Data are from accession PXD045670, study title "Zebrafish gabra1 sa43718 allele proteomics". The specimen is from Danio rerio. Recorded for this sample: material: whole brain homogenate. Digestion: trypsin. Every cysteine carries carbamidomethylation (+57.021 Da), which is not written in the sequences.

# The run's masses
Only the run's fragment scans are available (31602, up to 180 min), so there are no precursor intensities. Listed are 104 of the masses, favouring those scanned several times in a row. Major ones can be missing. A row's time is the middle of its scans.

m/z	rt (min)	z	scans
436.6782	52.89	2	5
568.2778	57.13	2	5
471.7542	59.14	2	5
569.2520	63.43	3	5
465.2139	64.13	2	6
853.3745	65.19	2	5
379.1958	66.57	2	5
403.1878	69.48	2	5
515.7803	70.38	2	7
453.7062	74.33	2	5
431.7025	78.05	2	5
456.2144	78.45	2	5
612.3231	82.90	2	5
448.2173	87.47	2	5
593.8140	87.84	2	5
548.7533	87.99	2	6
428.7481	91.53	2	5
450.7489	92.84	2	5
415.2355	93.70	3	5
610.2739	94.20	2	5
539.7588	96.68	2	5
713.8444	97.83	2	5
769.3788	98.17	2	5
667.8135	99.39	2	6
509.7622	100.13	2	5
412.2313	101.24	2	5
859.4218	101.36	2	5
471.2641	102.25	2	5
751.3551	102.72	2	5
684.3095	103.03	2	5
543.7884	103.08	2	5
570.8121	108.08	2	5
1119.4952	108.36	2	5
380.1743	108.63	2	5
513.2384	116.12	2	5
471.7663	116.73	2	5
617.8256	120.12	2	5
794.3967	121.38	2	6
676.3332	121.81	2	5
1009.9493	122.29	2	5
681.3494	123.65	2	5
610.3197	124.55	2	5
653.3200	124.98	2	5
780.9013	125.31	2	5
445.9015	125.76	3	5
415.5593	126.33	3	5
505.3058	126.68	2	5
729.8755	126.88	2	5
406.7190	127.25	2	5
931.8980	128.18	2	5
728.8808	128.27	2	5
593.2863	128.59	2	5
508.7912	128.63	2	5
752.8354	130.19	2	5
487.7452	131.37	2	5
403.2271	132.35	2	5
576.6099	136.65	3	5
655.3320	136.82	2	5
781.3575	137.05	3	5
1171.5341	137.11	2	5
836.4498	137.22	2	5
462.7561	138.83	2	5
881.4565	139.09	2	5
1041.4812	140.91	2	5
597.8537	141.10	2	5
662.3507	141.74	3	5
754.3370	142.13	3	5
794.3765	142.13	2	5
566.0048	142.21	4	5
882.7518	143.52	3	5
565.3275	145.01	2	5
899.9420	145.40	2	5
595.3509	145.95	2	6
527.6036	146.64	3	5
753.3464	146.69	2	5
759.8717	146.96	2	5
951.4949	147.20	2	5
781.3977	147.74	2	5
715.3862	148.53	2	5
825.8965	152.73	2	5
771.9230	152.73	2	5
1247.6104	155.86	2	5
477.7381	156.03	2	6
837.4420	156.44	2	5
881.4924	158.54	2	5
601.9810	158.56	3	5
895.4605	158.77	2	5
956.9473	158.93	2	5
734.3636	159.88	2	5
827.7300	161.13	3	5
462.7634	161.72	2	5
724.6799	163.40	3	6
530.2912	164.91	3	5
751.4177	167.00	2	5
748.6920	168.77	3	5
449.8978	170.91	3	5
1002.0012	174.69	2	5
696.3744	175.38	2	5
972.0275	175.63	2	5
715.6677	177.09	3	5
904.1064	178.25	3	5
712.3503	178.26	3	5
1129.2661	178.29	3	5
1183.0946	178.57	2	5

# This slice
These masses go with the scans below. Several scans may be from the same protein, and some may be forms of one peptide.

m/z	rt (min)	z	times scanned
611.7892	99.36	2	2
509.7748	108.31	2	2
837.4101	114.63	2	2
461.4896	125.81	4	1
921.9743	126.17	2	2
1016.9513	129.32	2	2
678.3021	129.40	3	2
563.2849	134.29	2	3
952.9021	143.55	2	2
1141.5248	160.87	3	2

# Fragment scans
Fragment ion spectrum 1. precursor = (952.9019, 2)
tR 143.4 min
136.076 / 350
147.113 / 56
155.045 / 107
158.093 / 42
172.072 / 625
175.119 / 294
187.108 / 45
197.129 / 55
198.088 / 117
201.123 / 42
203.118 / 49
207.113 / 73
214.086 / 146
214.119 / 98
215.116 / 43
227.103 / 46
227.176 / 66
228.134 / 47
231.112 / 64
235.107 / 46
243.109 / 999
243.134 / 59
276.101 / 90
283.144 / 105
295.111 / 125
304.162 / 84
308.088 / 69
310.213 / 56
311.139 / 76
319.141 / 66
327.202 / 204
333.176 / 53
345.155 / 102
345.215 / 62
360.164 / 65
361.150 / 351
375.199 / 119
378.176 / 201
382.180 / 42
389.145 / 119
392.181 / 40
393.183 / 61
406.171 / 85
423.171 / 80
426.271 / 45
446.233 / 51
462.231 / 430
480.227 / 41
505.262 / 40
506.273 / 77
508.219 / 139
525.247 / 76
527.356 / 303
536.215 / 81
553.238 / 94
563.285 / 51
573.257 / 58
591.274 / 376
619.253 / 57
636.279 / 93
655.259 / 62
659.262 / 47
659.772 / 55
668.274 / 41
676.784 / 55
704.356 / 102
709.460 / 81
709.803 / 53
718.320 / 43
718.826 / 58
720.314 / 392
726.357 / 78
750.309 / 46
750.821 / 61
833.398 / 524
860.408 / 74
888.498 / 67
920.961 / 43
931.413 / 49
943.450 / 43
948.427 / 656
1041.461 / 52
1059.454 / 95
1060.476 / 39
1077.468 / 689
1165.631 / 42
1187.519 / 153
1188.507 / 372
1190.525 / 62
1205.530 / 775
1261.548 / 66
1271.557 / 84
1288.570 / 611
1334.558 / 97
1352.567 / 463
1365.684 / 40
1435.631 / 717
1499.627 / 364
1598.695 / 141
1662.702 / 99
Sequence: GNAYFM(+15.99)QEDLEESAER
Posterior probability: 99%
Protein: Sodium/potassium-transporting ATPase subunit beta (atp1b4, E7F9R1)
Peaks accounted for:
  175.119 y1
  304.162 y2
  375.199 y3
  462.231 y4
  591.274 y5
  720.314 y6
  833.398 y7
  948.427 y8
  1077.468 y9
  1205.530 y10
  1352.567 y11
  676.784 y11++
  1499.627 y12
  1662.702 y13
  172.072 b2
  243.109 b3
  406.171 b4
  553.238 b5
  158.093 y1-NH3
  573.257 y5-H2O
  1059.454 y9-H2O
  1187.519 y10-H2O
  1188.507 y10-NH3
  1288.570 y11-CH4SO
  1334.558 y11-H2O
  668.274 y11-NH3++
  1435.631 y12-CH4SO
  1598.695 y13-CH4SO
  155.045 b2-NH3
  389.145 b4-NH3
  536.215 b5-NH3
  636.279 b6-CH4SO
  215.116 a3
  378.176 a4
  525.247 a5
  207.113 int AY-CO
  235.107 int AY
  243.134 int LE
  276.101 int M(+15.99)Q
  283.144 int YF-CO
  295.111 int FM(+15.99)
  311.139 int YF
  423.171 int FM(+15.99)Q
  136.076 immonium Y

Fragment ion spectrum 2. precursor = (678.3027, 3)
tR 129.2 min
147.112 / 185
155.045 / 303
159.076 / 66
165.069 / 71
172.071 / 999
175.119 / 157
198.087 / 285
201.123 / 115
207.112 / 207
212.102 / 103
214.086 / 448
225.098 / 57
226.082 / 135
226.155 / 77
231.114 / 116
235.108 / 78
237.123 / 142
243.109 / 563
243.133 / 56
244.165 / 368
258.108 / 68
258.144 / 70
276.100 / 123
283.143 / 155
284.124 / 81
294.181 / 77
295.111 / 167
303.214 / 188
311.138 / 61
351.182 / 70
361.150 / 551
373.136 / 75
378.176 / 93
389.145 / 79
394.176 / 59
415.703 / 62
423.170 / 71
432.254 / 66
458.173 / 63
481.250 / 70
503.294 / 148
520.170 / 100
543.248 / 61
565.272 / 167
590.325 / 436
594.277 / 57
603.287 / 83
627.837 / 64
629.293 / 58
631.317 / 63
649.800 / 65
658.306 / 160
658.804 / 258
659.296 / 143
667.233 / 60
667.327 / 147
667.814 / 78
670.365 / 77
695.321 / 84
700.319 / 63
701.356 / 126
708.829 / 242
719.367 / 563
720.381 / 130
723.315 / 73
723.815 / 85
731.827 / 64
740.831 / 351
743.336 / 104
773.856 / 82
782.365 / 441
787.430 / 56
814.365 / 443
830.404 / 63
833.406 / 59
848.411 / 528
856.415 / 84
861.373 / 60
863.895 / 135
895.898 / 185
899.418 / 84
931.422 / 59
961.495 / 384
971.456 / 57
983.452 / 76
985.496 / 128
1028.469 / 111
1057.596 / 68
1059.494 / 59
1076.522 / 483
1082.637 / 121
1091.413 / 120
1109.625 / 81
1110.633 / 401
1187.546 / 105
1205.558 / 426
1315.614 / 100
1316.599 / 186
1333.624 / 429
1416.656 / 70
Against scan 1, this peptide measures about 128.10 Da heavier. Recurring here: that scan's b2 and b3. Shifted by that mass: that scan's y1 to 303.214 (y2 here), y2 to 432.254 (y3 here), y3 to 503.294 (y4 here), y4 to 590.325 (y5 here), y5 to 719.367 (y6 here).
Sequence: GNAYFM(+15.99)QEDLEESAERK
Posterior probability: 99%
Protein: Sodium/potassium-transporting ATPase subunit beta (atp1b4, E7F9R1)
Peaks accounted for:
  147.112 y1
  303.214 y2
  432.254 y3
  503.294 y4
  590.325 y5
  719.367 y6
  848.411 y7
  961.495 y8
  481.250 y8++
  1076.522 y9
  1205.558 y10
  603.287 y10++
  1333.624 y11
  740.831 y12++
  814.365 y13++
  895.898 y14++
  931.422 y15++
  659.296 y16+++
  172.071 b2
  243.109 b3
  701.356 y6-H2O
  351.182 y6-H2O++
  830.404 y7-H2O
  415.703 y7-H2O++
  1059.494 y9-NH3
  1187.546 y10-H2O
  594.277 y10-H2O++
  1315.614 y11-H2O
  1316.599 y11-NH3
  658.306 y11-H2O++
  658.804 y11-NH3++
  1416.656 y12-CH4SO
  708.829 y12-CH4SO++
  731.827 y12-H2O++
  782.365 y13-CH4SO++
  863.895 y14-CH4SO++
  899.418 y15-CH4SO++
  155.045 b2-NH3
  225.098 b3-H2O
  226.082 b3-NH3
  389.145 b4-NH3
  159.076 int SA
  207.112 int AY-CO
  235.108 int AY
  243.133 int LE
  258.108 int QE
  276.100 int M(+15.99)Q
  283.143 int YF-CO
  295.111 int FM(+15.99)
  311.138 int YF
  373.136 int QED
  423.170 int FM(+15.99)Q
  458.173 int YFM(+15.99)
  520.170 int M(+15.99)QED

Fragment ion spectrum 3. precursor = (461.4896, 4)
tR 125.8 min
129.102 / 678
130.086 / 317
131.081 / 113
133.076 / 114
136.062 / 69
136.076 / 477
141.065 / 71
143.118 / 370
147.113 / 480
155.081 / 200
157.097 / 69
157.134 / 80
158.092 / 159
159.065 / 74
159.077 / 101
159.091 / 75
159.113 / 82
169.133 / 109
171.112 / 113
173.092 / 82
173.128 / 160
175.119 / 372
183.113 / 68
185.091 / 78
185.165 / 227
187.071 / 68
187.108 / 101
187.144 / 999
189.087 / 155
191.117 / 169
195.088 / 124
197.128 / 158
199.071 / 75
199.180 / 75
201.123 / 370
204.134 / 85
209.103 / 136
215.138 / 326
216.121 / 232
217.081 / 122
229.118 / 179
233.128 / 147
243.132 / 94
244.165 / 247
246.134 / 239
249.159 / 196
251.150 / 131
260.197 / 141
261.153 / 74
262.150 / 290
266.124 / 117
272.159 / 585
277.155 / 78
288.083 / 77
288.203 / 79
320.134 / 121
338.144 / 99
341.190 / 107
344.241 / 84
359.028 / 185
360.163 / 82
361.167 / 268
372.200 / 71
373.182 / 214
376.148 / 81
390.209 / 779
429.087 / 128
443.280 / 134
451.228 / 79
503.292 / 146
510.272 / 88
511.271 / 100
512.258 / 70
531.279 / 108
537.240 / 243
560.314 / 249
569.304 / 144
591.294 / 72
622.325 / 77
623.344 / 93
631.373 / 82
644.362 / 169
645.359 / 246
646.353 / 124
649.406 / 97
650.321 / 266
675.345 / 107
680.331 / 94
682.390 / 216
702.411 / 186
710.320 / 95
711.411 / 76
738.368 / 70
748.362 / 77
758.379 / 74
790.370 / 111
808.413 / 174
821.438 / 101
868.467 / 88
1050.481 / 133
Sequence: TLEAHLKPYDDGLQSR
Posterior probability: 99%
Protein: Sodium/potassium-transporting ATPase subunit beta (atp1b4, E7F9R1)
Peaks accounted for:
  175.119 y1
  262.150 y2
  390.209 y3
  503.292 y4
  560.314 y5
  675.345 y6
  790.370 y7
  1050.481 y9
  215.138 b2
  158.092 y1-NH3
  372.200 y3-H2O
  373.182 y3-NH3
  197.128 b2-H2O
  187.144 a2
  288.083 int DDG
  320.134 int EAH-H2O
  338.144 int EAH
  376.148 int PYD
  451.228 int LEAH
  136.076 immonium Y

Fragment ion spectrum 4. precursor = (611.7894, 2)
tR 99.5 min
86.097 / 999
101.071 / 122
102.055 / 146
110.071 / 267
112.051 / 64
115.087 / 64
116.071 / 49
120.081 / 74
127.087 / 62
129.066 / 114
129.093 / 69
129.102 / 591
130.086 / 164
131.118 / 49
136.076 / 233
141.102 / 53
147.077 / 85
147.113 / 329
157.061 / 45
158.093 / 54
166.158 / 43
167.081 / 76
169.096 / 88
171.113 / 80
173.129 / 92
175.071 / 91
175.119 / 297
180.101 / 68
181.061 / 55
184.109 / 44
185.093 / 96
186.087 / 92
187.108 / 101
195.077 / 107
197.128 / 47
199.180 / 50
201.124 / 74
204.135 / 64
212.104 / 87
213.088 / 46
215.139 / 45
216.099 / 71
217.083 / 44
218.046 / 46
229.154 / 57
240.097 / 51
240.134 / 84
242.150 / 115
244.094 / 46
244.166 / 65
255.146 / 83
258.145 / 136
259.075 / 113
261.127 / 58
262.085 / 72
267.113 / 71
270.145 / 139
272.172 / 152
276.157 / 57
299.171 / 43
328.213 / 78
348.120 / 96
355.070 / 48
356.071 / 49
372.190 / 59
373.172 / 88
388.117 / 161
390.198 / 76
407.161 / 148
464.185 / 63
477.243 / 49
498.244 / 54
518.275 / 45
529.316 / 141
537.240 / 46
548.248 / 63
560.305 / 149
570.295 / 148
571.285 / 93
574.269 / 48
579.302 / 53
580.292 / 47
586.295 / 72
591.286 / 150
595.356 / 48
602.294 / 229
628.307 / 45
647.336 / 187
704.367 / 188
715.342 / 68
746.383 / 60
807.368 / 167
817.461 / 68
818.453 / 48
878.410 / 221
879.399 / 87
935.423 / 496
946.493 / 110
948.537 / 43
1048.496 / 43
Sequence: SSLGACSGLQDK
Posterior probability: 99%
Protein: Sodium/potassium-transporting ATPase subunit beta (atp1b4, E7F9R1)
Peaks accounted for:
  147.113 y1
  390.198 y3
  560.305 y5
  647.336 y6
  807.368 y7
  878.410 y8
  935.423 y9
  175.071 b2
  129.102 y1-H2O
  130.086 y1-NH3
  372.190 y3-H2O
  373.172 y3-NH3
  157.061 b2-H2O
  270.145 b3-H2O
  147.077 a2
  240.134 int SLG-H2O
  242.150 int LGA
  258.145 int SLG
  299.171 int GLQ
  86.097 immonium L/I
  101.071 immonium Q
Probably co-isolated: QM(+15.99)ELLNTNSR, charge 2, m/z 611.30; its peaks: y1 175.119, y4 477.243, y5 591.286, y6 704.367, y8 946.493

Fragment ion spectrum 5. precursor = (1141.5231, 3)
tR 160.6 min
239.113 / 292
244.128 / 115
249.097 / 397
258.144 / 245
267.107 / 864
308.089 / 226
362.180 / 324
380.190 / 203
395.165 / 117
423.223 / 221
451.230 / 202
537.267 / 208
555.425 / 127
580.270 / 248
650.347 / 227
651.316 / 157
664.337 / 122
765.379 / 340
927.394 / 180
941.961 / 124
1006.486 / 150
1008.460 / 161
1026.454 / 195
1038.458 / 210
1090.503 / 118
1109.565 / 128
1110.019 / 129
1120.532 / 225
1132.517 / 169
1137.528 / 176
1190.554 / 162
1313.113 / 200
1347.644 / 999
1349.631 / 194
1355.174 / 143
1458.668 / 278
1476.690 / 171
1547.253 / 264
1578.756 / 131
Sequence: HELAEAM(+15.99)EVEQEGLVEHQPLEQDDLNFEK
Posterior probability: 99%
Protein: Sodium/potassium-transporting ATPase subunit beta (atp1b4, E7F9R1)
Peaks accounted for:
  423.223 y3
  537.267 y4
  650.347 y5
  765.379 y6
  1008.460 y8
  1137.528 y9
  1347.644 y11
  1313.113 y22++
  1578.756 y27++
  267.107 b2
  380.190 b3
  451.230 b4
  580.270 b5
  651.316 b6
  927.394 b8
  1026.454 b9
  1038.458 b18++
  258.144 y2-H2O
  1458.668 y12-NH3
  1190.554 y20-NH3++
  249.097 b2-H2O
  362.180 b3-H2O
  239.113 a2
  395.165 int EHQ

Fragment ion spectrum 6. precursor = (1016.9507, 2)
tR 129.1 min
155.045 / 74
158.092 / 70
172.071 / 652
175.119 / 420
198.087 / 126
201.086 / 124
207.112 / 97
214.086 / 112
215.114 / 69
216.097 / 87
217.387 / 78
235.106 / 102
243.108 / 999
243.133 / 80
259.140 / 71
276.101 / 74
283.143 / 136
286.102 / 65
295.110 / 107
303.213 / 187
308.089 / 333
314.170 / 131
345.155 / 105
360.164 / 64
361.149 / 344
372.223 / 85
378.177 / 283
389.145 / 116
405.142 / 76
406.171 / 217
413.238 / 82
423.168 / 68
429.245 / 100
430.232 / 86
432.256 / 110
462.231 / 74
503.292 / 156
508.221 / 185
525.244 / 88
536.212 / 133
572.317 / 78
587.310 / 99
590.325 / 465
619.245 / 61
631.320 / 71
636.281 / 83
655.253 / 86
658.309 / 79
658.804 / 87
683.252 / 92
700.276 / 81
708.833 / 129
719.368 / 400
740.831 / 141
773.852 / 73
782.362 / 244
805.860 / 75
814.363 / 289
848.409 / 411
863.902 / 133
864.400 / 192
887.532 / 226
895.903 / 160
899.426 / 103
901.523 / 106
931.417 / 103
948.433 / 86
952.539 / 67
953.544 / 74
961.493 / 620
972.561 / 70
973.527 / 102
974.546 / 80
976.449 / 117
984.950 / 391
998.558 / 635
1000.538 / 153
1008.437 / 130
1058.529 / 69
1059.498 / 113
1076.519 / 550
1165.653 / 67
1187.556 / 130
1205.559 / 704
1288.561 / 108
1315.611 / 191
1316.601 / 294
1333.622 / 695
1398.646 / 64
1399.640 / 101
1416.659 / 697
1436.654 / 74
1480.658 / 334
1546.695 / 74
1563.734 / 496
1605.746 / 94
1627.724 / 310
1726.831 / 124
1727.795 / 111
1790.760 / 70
The same neutral mass as scan 2, in a different charge state and at about the same time. The peaks in common include that scan's y8, y9, y10, y11, y12++, y13++, y14++ and y15++.
Sequence: GNAYFM(+15.99)QEDLEESAERK
Posterior probability: 99%
Protein: Sodium/potassium-transporting ATPase subunit beta (atp1b4, E7F9R1)
Peaks accounted for:
  303.213 y2
  432.256 y3
  503.292 y4
  590.325 y5
  719.368 y6
  848.409 y7
  961.493 y8
  1076.519 y9
  1205.559 y10
  1333.622 y11
  1480.658 y12
  740.831 y12++
  1627.724 y13
  814.363 y13++
  895.903 y14++
  931.417 y15++
  172.071 b2
  243.108 b3
  406.171 b4
  700.276 b6
  572.317 y5-H2O
  1059.498 y9-NH3
  1187.556 y10-H2O
  1315.611 y11-H2O
  1316.601 y11-NH3
  658.309 y11-H2O++
  658.804 y11-NH3++
  1416.659 y12-CH4SO
  708.833 y12-CH4SO++
  1563.734 y13-CH4SO
  782.362 y13-CH4SO++
  805.860 y13-NH3++
  863.902 y14-CH4SO++
  155.045 b2-NH3
  389.145 b4-NH3
  536.212 b5-NH3
  683.252 b6-NH3
  215.114 a3
  378.177 a4
  984.950 precursor-CH4SO++
  1008.437 precursor-NH3++
  201.086 int AE
  207.112 int AY-CO
  235.106 int AY
  243.133 int LE
  276.101 int M(+15.99)Q
  295.110 int FM(+15.99)
  405.142 int M(+15.99)QE
  423.168 int FM(+15.99)Q
  864.400 y14-CH4SO++ 13C

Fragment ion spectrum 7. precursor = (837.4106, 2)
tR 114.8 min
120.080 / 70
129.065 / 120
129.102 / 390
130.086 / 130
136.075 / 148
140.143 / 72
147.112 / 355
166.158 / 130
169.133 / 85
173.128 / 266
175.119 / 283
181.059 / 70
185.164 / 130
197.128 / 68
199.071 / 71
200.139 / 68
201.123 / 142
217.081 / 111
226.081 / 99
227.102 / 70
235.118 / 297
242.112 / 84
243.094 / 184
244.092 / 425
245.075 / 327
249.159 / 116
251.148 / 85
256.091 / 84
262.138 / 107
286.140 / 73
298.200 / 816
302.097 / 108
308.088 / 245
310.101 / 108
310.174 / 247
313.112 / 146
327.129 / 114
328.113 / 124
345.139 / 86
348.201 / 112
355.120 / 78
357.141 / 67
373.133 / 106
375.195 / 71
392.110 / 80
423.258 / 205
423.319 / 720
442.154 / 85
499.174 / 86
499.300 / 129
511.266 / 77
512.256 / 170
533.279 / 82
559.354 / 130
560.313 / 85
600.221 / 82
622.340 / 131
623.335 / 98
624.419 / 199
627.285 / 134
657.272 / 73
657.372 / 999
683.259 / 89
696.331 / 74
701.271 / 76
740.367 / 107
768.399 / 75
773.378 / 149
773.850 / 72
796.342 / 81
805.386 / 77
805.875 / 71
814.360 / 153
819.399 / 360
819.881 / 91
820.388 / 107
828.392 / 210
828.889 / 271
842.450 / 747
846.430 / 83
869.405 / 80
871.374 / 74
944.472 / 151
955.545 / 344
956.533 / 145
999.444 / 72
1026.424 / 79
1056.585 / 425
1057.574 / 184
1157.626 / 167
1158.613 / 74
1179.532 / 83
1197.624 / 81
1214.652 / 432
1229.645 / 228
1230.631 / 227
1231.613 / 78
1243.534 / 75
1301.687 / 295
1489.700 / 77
Sequence: AGDESGTTLGQPHLYK
Posterior probability: 99%
Protein: Eukaryotic translation initiation factor 2 subunit 3 (eif2s3, F1QGW6)
Peaks accounted for:
  147.112 y1
  310.174 y2
  423.258 y3
  560.313 y4
  657.372 y5
  842.450 y7
  955.545 y8
  1056.585 y9
  1157.626 y10
  1214.652 y11
  1301.687 y12
  773.378 y14++
  129.065 b2
  244.092 b3
  373.133 b4
  129.102 y1-H2O
  130.086 y1-NH3
  768.399 y6-NH3
  1197.624 y11-NH3
  226.081 b3-H2O
  355.120 b4-H2O
  442.154 b5-H2O
  499.174 b6-H2O
  600.221 b7-H2O
  701.271 b8-H2O
  814.360 b9-H2O
  871.374 b10-H2O
  999.444 b11-H2O
  345.139 a4
  828.392 precursor-H2O++
  828.889 precursor-NH3++
  199.071 int ES-H2O
  217.081 int ES
  235.118 int PH
  245.075 int DE
  251.148 int HL
  302.097 int GDE
  348.201 int PHL
  511.266 int PHLY
  136.075 immonium Y

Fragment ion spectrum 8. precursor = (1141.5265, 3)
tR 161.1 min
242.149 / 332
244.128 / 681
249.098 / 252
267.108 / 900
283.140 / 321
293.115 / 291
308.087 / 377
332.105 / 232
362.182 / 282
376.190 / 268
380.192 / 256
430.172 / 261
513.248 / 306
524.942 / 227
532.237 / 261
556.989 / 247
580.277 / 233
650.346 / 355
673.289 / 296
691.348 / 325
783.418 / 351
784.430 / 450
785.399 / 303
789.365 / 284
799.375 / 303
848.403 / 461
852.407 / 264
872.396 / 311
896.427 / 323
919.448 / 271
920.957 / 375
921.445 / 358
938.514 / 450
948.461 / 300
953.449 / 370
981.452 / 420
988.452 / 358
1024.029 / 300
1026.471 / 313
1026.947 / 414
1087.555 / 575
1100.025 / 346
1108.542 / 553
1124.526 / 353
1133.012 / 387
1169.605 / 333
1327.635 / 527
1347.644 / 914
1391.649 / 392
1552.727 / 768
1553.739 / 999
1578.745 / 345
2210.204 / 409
Same precursor as scan 5. The peaks in common include scan 5's b2, b3, b5, b9, y5, y11 and y27++.
Sequence: HELAEAM(+15.99)EVEQEGLVEHQPLEQDDLNFEK
Posterior probability: 90%
Protein: Sodium/potassium-transporting ATPase subunit beta (atp1b4, E7F9R1)
Peaks accounted for:
  650.346 y5
  1347.644 y11
  920.957 y15++
  1578.745 y27++
  267.108 b2
  380.192 b3
  580.277 b5
  1026.471 b9
  249.098 b2-H2O
  362.182 b3-H2O

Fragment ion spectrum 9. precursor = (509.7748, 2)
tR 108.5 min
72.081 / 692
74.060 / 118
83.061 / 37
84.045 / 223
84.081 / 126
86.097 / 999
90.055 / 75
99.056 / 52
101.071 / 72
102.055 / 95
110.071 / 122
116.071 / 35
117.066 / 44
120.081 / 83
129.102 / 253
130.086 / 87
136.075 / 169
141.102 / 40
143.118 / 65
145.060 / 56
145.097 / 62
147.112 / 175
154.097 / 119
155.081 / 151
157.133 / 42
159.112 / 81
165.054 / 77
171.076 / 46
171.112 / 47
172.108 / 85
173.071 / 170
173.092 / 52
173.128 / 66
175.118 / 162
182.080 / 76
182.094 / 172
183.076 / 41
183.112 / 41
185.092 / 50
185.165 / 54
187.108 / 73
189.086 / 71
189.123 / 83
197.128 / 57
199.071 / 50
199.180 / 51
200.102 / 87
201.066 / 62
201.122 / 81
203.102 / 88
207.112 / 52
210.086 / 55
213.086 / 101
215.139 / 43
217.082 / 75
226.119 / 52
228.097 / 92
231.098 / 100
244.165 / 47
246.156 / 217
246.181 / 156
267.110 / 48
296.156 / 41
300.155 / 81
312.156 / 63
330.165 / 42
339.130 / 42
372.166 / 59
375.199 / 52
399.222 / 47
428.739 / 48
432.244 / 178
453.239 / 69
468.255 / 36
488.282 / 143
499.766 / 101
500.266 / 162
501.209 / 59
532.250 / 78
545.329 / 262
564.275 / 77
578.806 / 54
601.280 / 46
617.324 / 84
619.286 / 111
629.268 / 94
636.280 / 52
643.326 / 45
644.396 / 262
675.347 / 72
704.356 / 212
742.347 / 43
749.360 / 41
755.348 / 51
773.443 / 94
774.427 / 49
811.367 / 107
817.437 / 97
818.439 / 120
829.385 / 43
Sequence: GSTEVLGEVK
Posterior probability: 99%
Protein: Sodium/potassium-transporting ATPase subunit beta (atp1b4, E7F9R1)
Peaks accounted for:
  147.112 y1
  246.181 y2
  432.244 y4
  545.329 y5
  644.396 y6
  773.443 y7
  145.060 b2
  129.102 y1-H2O
  130.086 y1-NH3
  428.739 y8-H2O++
  228.097 b3-H2O
  117.066 a2
  300.155 int LGE
  312.156 int TEV-H2O
  330.165 int TEV
  399.222 int EVLG
  72.081 immonium V
  74.060 immonium T
  84.045 immonium E-H2O
  84.081 immonium K-NH3
  86.097 immonium L/I
  102.055 immonium E

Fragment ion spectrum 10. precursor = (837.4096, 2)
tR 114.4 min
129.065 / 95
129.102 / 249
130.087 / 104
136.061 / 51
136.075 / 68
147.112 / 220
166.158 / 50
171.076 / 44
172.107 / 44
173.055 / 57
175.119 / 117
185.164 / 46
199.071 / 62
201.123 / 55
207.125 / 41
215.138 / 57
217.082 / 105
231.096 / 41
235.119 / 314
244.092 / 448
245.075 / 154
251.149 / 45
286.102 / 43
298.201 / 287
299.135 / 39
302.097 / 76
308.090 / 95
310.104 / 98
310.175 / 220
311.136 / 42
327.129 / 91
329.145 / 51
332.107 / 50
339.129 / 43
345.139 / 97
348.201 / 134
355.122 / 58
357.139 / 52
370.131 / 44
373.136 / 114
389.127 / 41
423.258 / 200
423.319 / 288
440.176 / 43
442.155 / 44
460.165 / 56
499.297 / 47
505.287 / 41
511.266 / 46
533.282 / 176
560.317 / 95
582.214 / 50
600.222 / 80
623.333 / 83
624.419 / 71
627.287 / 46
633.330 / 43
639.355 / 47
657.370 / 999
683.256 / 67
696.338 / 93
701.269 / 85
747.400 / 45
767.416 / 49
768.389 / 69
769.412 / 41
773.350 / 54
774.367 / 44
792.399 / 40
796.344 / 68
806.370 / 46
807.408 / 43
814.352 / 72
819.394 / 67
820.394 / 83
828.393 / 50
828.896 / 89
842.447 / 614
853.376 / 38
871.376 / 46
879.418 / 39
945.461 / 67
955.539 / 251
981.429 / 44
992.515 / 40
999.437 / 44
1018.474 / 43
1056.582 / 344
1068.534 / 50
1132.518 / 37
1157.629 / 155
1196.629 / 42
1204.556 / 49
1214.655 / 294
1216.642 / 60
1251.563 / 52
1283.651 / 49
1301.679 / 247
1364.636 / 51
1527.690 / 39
The same precursor as scan 7 and at about the same time. The peaks in common include scan 7's y4, y5, y7, y8, y9, y10, y11 and y12.
Sequence: AGDESGTTLGQPHLYK
Posterior probability: 99%
Protein: Eukaryotic translation initiation factor 2 subunit 3 (eif2s3, F1QGW6)
Peaks accounted for:
  147.112 y1
  310.175 y2
  423.258 y3
  560.317 y4
  657.370 y5
  842.447 y7
  955.539 y8
  1056.582 y9
  1157.629 y10
  1214.655 y11
  1301.679 y12
  129.065 b2
  244.092 b3
  373.136 b4
  460.165 b5
  1251.563 b13
  1364.636 b14
  1527.690 b15
  129.102 y1-H2O
  130.087 y1-NH3
  1196.629 y11-H2O
  355.122 b4-H2O
  442.155 b5-H2O
  600.222 b7-H2O
  701.269 b8-H2O
  814.352 b9-H2O
  871.376 b10-H2O
  999.437 b11-H2O
  345.139 a4
  828.393 precursor-H2O++
  828.896 precursor-NH3++
  173.055 int GD
  199.071 int ES-H2O
  207.125 int PH-CO
  215.138 int TL
  217.082 int ES
  235.119 int PH
  245.075 int DE
  251.149 int HL
  302.097 int GDE
  332.107 int DES
  348.201 int PHL
  389.127 int GDES
  511.266 int PHLY
  136.075 immonium Y

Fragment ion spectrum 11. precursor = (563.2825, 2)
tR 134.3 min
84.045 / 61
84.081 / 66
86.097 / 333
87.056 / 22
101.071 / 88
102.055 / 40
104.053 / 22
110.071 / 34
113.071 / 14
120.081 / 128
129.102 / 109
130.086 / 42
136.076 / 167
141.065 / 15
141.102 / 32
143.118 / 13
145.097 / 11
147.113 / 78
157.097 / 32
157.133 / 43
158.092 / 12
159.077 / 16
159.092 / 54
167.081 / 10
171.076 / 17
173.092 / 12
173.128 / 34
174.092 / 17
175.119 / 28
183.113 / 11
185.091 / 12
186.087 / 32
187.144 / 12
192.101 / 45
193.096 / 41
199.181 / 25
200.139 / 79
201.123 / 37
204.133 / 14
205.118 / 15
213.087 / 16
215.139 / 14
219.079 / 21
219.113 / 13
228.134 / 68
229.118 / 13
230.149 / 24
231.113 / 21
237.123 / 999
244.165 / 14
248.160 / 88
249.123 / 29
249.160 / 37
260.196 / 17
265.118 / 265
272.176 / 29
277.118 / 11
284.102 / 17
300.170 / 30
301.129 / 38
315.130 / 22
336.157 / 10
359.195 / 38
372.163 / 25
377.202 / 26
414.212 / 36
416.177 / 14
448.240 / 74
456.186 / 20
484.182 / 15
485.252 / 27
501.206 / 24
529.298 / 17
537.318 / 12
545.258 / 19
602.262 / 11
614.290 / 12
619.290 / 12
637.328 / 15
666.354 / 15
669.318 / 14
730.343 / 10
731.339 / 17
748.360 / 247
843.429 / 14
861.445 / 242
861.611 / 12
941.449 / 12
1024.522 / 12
Sequence: TYLWNAETK
Posterior probability: 99%
Protein: Sodium/potassium-transporting ATPase subunit beta (atp1b4, E7F9R1)
Peaks accounted for:
  147.113 y1
  248.160 y2
  377.202 y3
  448.240 y4
  748.360 y6
  861.445 y7
  265.118 b2
  129.102 y1-H2O
  130.086 y1-NH3
  230.149 y2-H2O
  359.195 y3-H2O
  545.258 y5-NH3
  843.429 y7-H2O
  237.123 a2
  158.092 int NA-CO
  186.087 int NA
  272.176 int LW-CO
  300.170 int LW
  301.129 int WN
  315.130 int NAE
  372.163 int WNA
  414.212 int LWN
  416.177 int NAET
  485.252 int LWNA
  501.206 int WNAE
  84.045 immonium E-H2O
  84.081 immonium K-NH3
  86.097 immonium L/I
  87.056 immonium N
  102.055 immonium E
  136.076 immonium Y
  159.092 immonium W

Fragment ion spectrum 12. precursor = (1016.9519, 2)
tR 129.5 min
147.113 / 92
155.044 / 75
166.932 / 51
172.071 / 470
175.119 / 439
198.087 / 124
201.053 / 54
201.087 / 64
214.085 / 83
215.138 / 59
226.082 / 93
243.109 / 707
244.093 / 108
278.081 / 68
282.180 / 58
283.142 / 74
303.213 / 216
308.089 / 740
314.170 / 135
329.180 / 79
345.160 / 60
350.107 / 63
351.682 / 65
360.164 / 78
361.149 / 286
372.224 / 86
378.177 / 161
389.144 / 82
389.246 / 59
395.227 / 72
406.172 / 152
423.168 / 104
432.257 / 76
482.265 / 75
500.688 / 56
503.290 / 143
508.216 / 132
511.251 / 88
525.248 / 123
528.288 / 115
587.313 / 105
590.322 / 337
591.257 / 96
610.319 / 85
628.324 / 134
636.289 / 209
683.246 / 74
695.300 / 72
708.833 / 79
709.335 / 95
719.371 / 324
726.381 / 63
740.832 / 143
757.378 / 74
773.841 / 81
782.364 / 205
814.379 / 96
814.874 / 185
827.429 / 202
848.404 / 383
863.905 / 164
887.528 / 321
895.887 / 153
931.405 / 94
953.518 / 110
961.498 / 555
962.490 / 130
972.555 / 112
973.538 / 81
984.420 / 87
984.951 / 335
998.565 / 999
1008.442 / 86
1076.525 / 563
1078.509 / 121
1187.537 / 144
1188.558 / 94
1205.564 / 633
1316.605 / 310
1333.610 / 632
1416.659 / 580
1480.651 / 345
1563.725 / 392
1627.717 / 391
The same precursor as scan 6 and at about the same time. Shared peaks include that scan's y10, y11, y12, y12++, y13, y13++, y14++ and y15++.
Sequence: GNAYFM(+15.99)QEDLEESAERK
Posterior probability: 99%
Protein: Sodium/potassium-transporting ATPase subunit beta (atp1b4, E7F9R1)
Peaks accounted for:
  147.113 y1
  303.213 y2
  432.257 y3
  503.290 y4
  590.322 y5
  719.371 y6
  848.404 y7
  961.498 y8
  1076.525 y9
  1205.564 y10
  1333.610 y11
  1480.651 y12
  740.832 y12++
  1627.717 y13
  814.379 y13++
  895.887 y14++
  931.405 y15++
  172.071 b2
  243.109 b3
  406.172 b4
  1187.537 y10-H2O
  1188.558 y10-NH3
  1316.605 y11-NH3
  1416.659 y12-CH4SO
  708.833 y12-CH4SO++
  1563.725 y13-CH4SO
  782.364 y13-CH4SO++
  155.044 b2-NH3
  226.082 b3-NH3
  389.144 b4-NH3
  683.246 b6-NH3
  378.177 a4
  984.951 precursor-CH4SO++
  1008.442 precursor-NH3++
  201.087 int AE
  423.168 int FM(+15.99)Q
  709.335 y12-CH4SO++ 13C
  814.874 y13++ 13C

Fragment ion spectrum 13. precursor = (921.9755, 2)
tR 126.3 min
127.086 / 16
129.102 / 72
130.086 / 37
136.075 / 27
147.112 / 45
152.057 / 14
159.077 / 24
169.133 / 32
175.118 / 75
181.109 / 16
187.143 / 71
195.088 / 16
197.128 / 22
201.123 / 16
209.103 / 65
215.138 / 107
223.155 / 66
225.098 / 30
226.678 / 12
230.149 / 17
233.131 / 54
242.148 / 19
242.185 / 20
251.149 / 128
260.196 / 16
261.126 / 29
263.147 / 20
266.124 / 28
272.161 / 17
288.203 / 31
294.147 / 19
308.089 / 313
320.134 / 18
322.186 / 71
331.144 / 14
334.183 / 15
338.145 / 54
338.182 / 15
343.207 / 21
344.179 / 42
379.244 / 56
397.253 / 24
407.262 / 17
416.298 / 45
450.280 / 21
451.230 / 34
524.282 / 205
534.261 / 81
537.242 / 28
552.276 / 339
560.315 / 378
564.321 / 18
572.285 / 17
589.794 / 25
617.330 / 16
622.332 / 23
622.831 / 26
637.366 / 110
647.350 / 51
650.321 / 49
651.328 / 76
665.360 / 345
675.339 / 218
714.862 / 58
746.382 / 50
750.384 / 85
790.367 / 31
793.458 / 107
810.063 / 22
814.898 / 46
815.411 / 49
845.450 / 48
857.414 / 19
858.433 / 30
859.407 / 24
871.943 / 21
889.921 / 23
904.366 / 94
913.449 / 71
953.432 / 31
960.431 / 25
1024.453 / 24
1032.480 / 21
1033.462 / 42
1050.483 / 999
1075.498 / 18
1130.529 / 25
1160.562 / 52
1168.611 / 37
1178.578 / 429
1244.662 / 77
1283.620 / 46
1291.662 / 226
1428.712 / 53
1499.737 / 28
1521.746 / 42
The same neutral mass as scan 3, at another charge. Shared peaks include that scan's b2, y1, y5, y6, y7 and y9.
Sequence: TLEAHLKPYDDGLQSR
Posterior probability: 99%
Protein: Sodium/potassium-transporting ATPase subunit beta (atp1b4, E7F9R1)
Peaks accounted for:
  175.118 y1
  560.315 y5
  675.339 y6
  790.367 y7
  953.432 y8
  1050.483 y9
  1178.578 y10
  589.794 y10++
  1291.662 y11
  1428.712 y12
  714.862 y12++
  1499.737 y13
  750.384 y13++
  814.898 y14++
  215.138 b2
  344.179 b3
  552.276 b5
  665.360 b6
  793.458 b7
  1168.611 b10
  1283.620 b11
  1032.480 y9-H2O
  1033.462 y9-NH3
  1160.562 y10-H2O
  197.128 b2-H2O
  534.261 b5-H2O
  647.350 b6-H2O
  187.143 a2
  524.282 a5
  637.366 a6
  913.449 precursor-NH3++
  181.109 int AH-CO
  209.103 int AH
  223.155 int HL-CO
  242.148 int LQ
  242.185 int LK
  251.149 int HL
  320.134 int EAH-H2O
  322.186 int AHL
  338.145 int EAH
  379.244 int HLK
  450.280 int AHLK
  451.230 int LEAH
  136.075 immonium Y

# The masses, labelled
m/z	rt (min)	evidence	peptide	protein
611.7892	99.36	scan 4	SSLGACSGLQDK	atp1b4
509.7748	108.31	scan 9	GSTEVLGEVK	atp1b4
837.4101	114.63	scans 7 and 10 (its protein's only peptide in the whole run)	AGDESGTTLGQPHLYK	eif2s3 (rests on one peptide)
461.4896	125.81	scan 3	TLEAHLKPYDDGLQSR	atp1b4
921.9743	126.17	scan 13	TLEAHLKPYDDGLQSR	atp1b4
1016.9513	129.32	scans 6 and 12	GNAYFM(+15.99)QEDLEESAERK	atp1b4
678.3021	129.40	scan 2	GNAYFM(+15.99)QEDLEESAERK	atp1b4
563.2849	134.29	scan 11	TYLWNAETK	atp1b4
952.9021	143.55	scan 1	GNAYFM(+15.99)QEDLEESAER	atp1b4
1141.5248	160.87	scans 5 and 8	HELAEAM(+15.99)EVEQEGLVEHQPLEQDDLNFEK	atp1b4

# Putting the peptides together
- Scans 1, 2, 3, 4, 5, 6, 8, 9, 11, 12 and 13: 7 peptides of Sodium/potassium-transporting ATPase subunit beta (atp1b4, E7F9R1). These scans cover residues 30-58, 78-86, 171-186, 193-209, 216-227 and 265-274 of its 347 residues.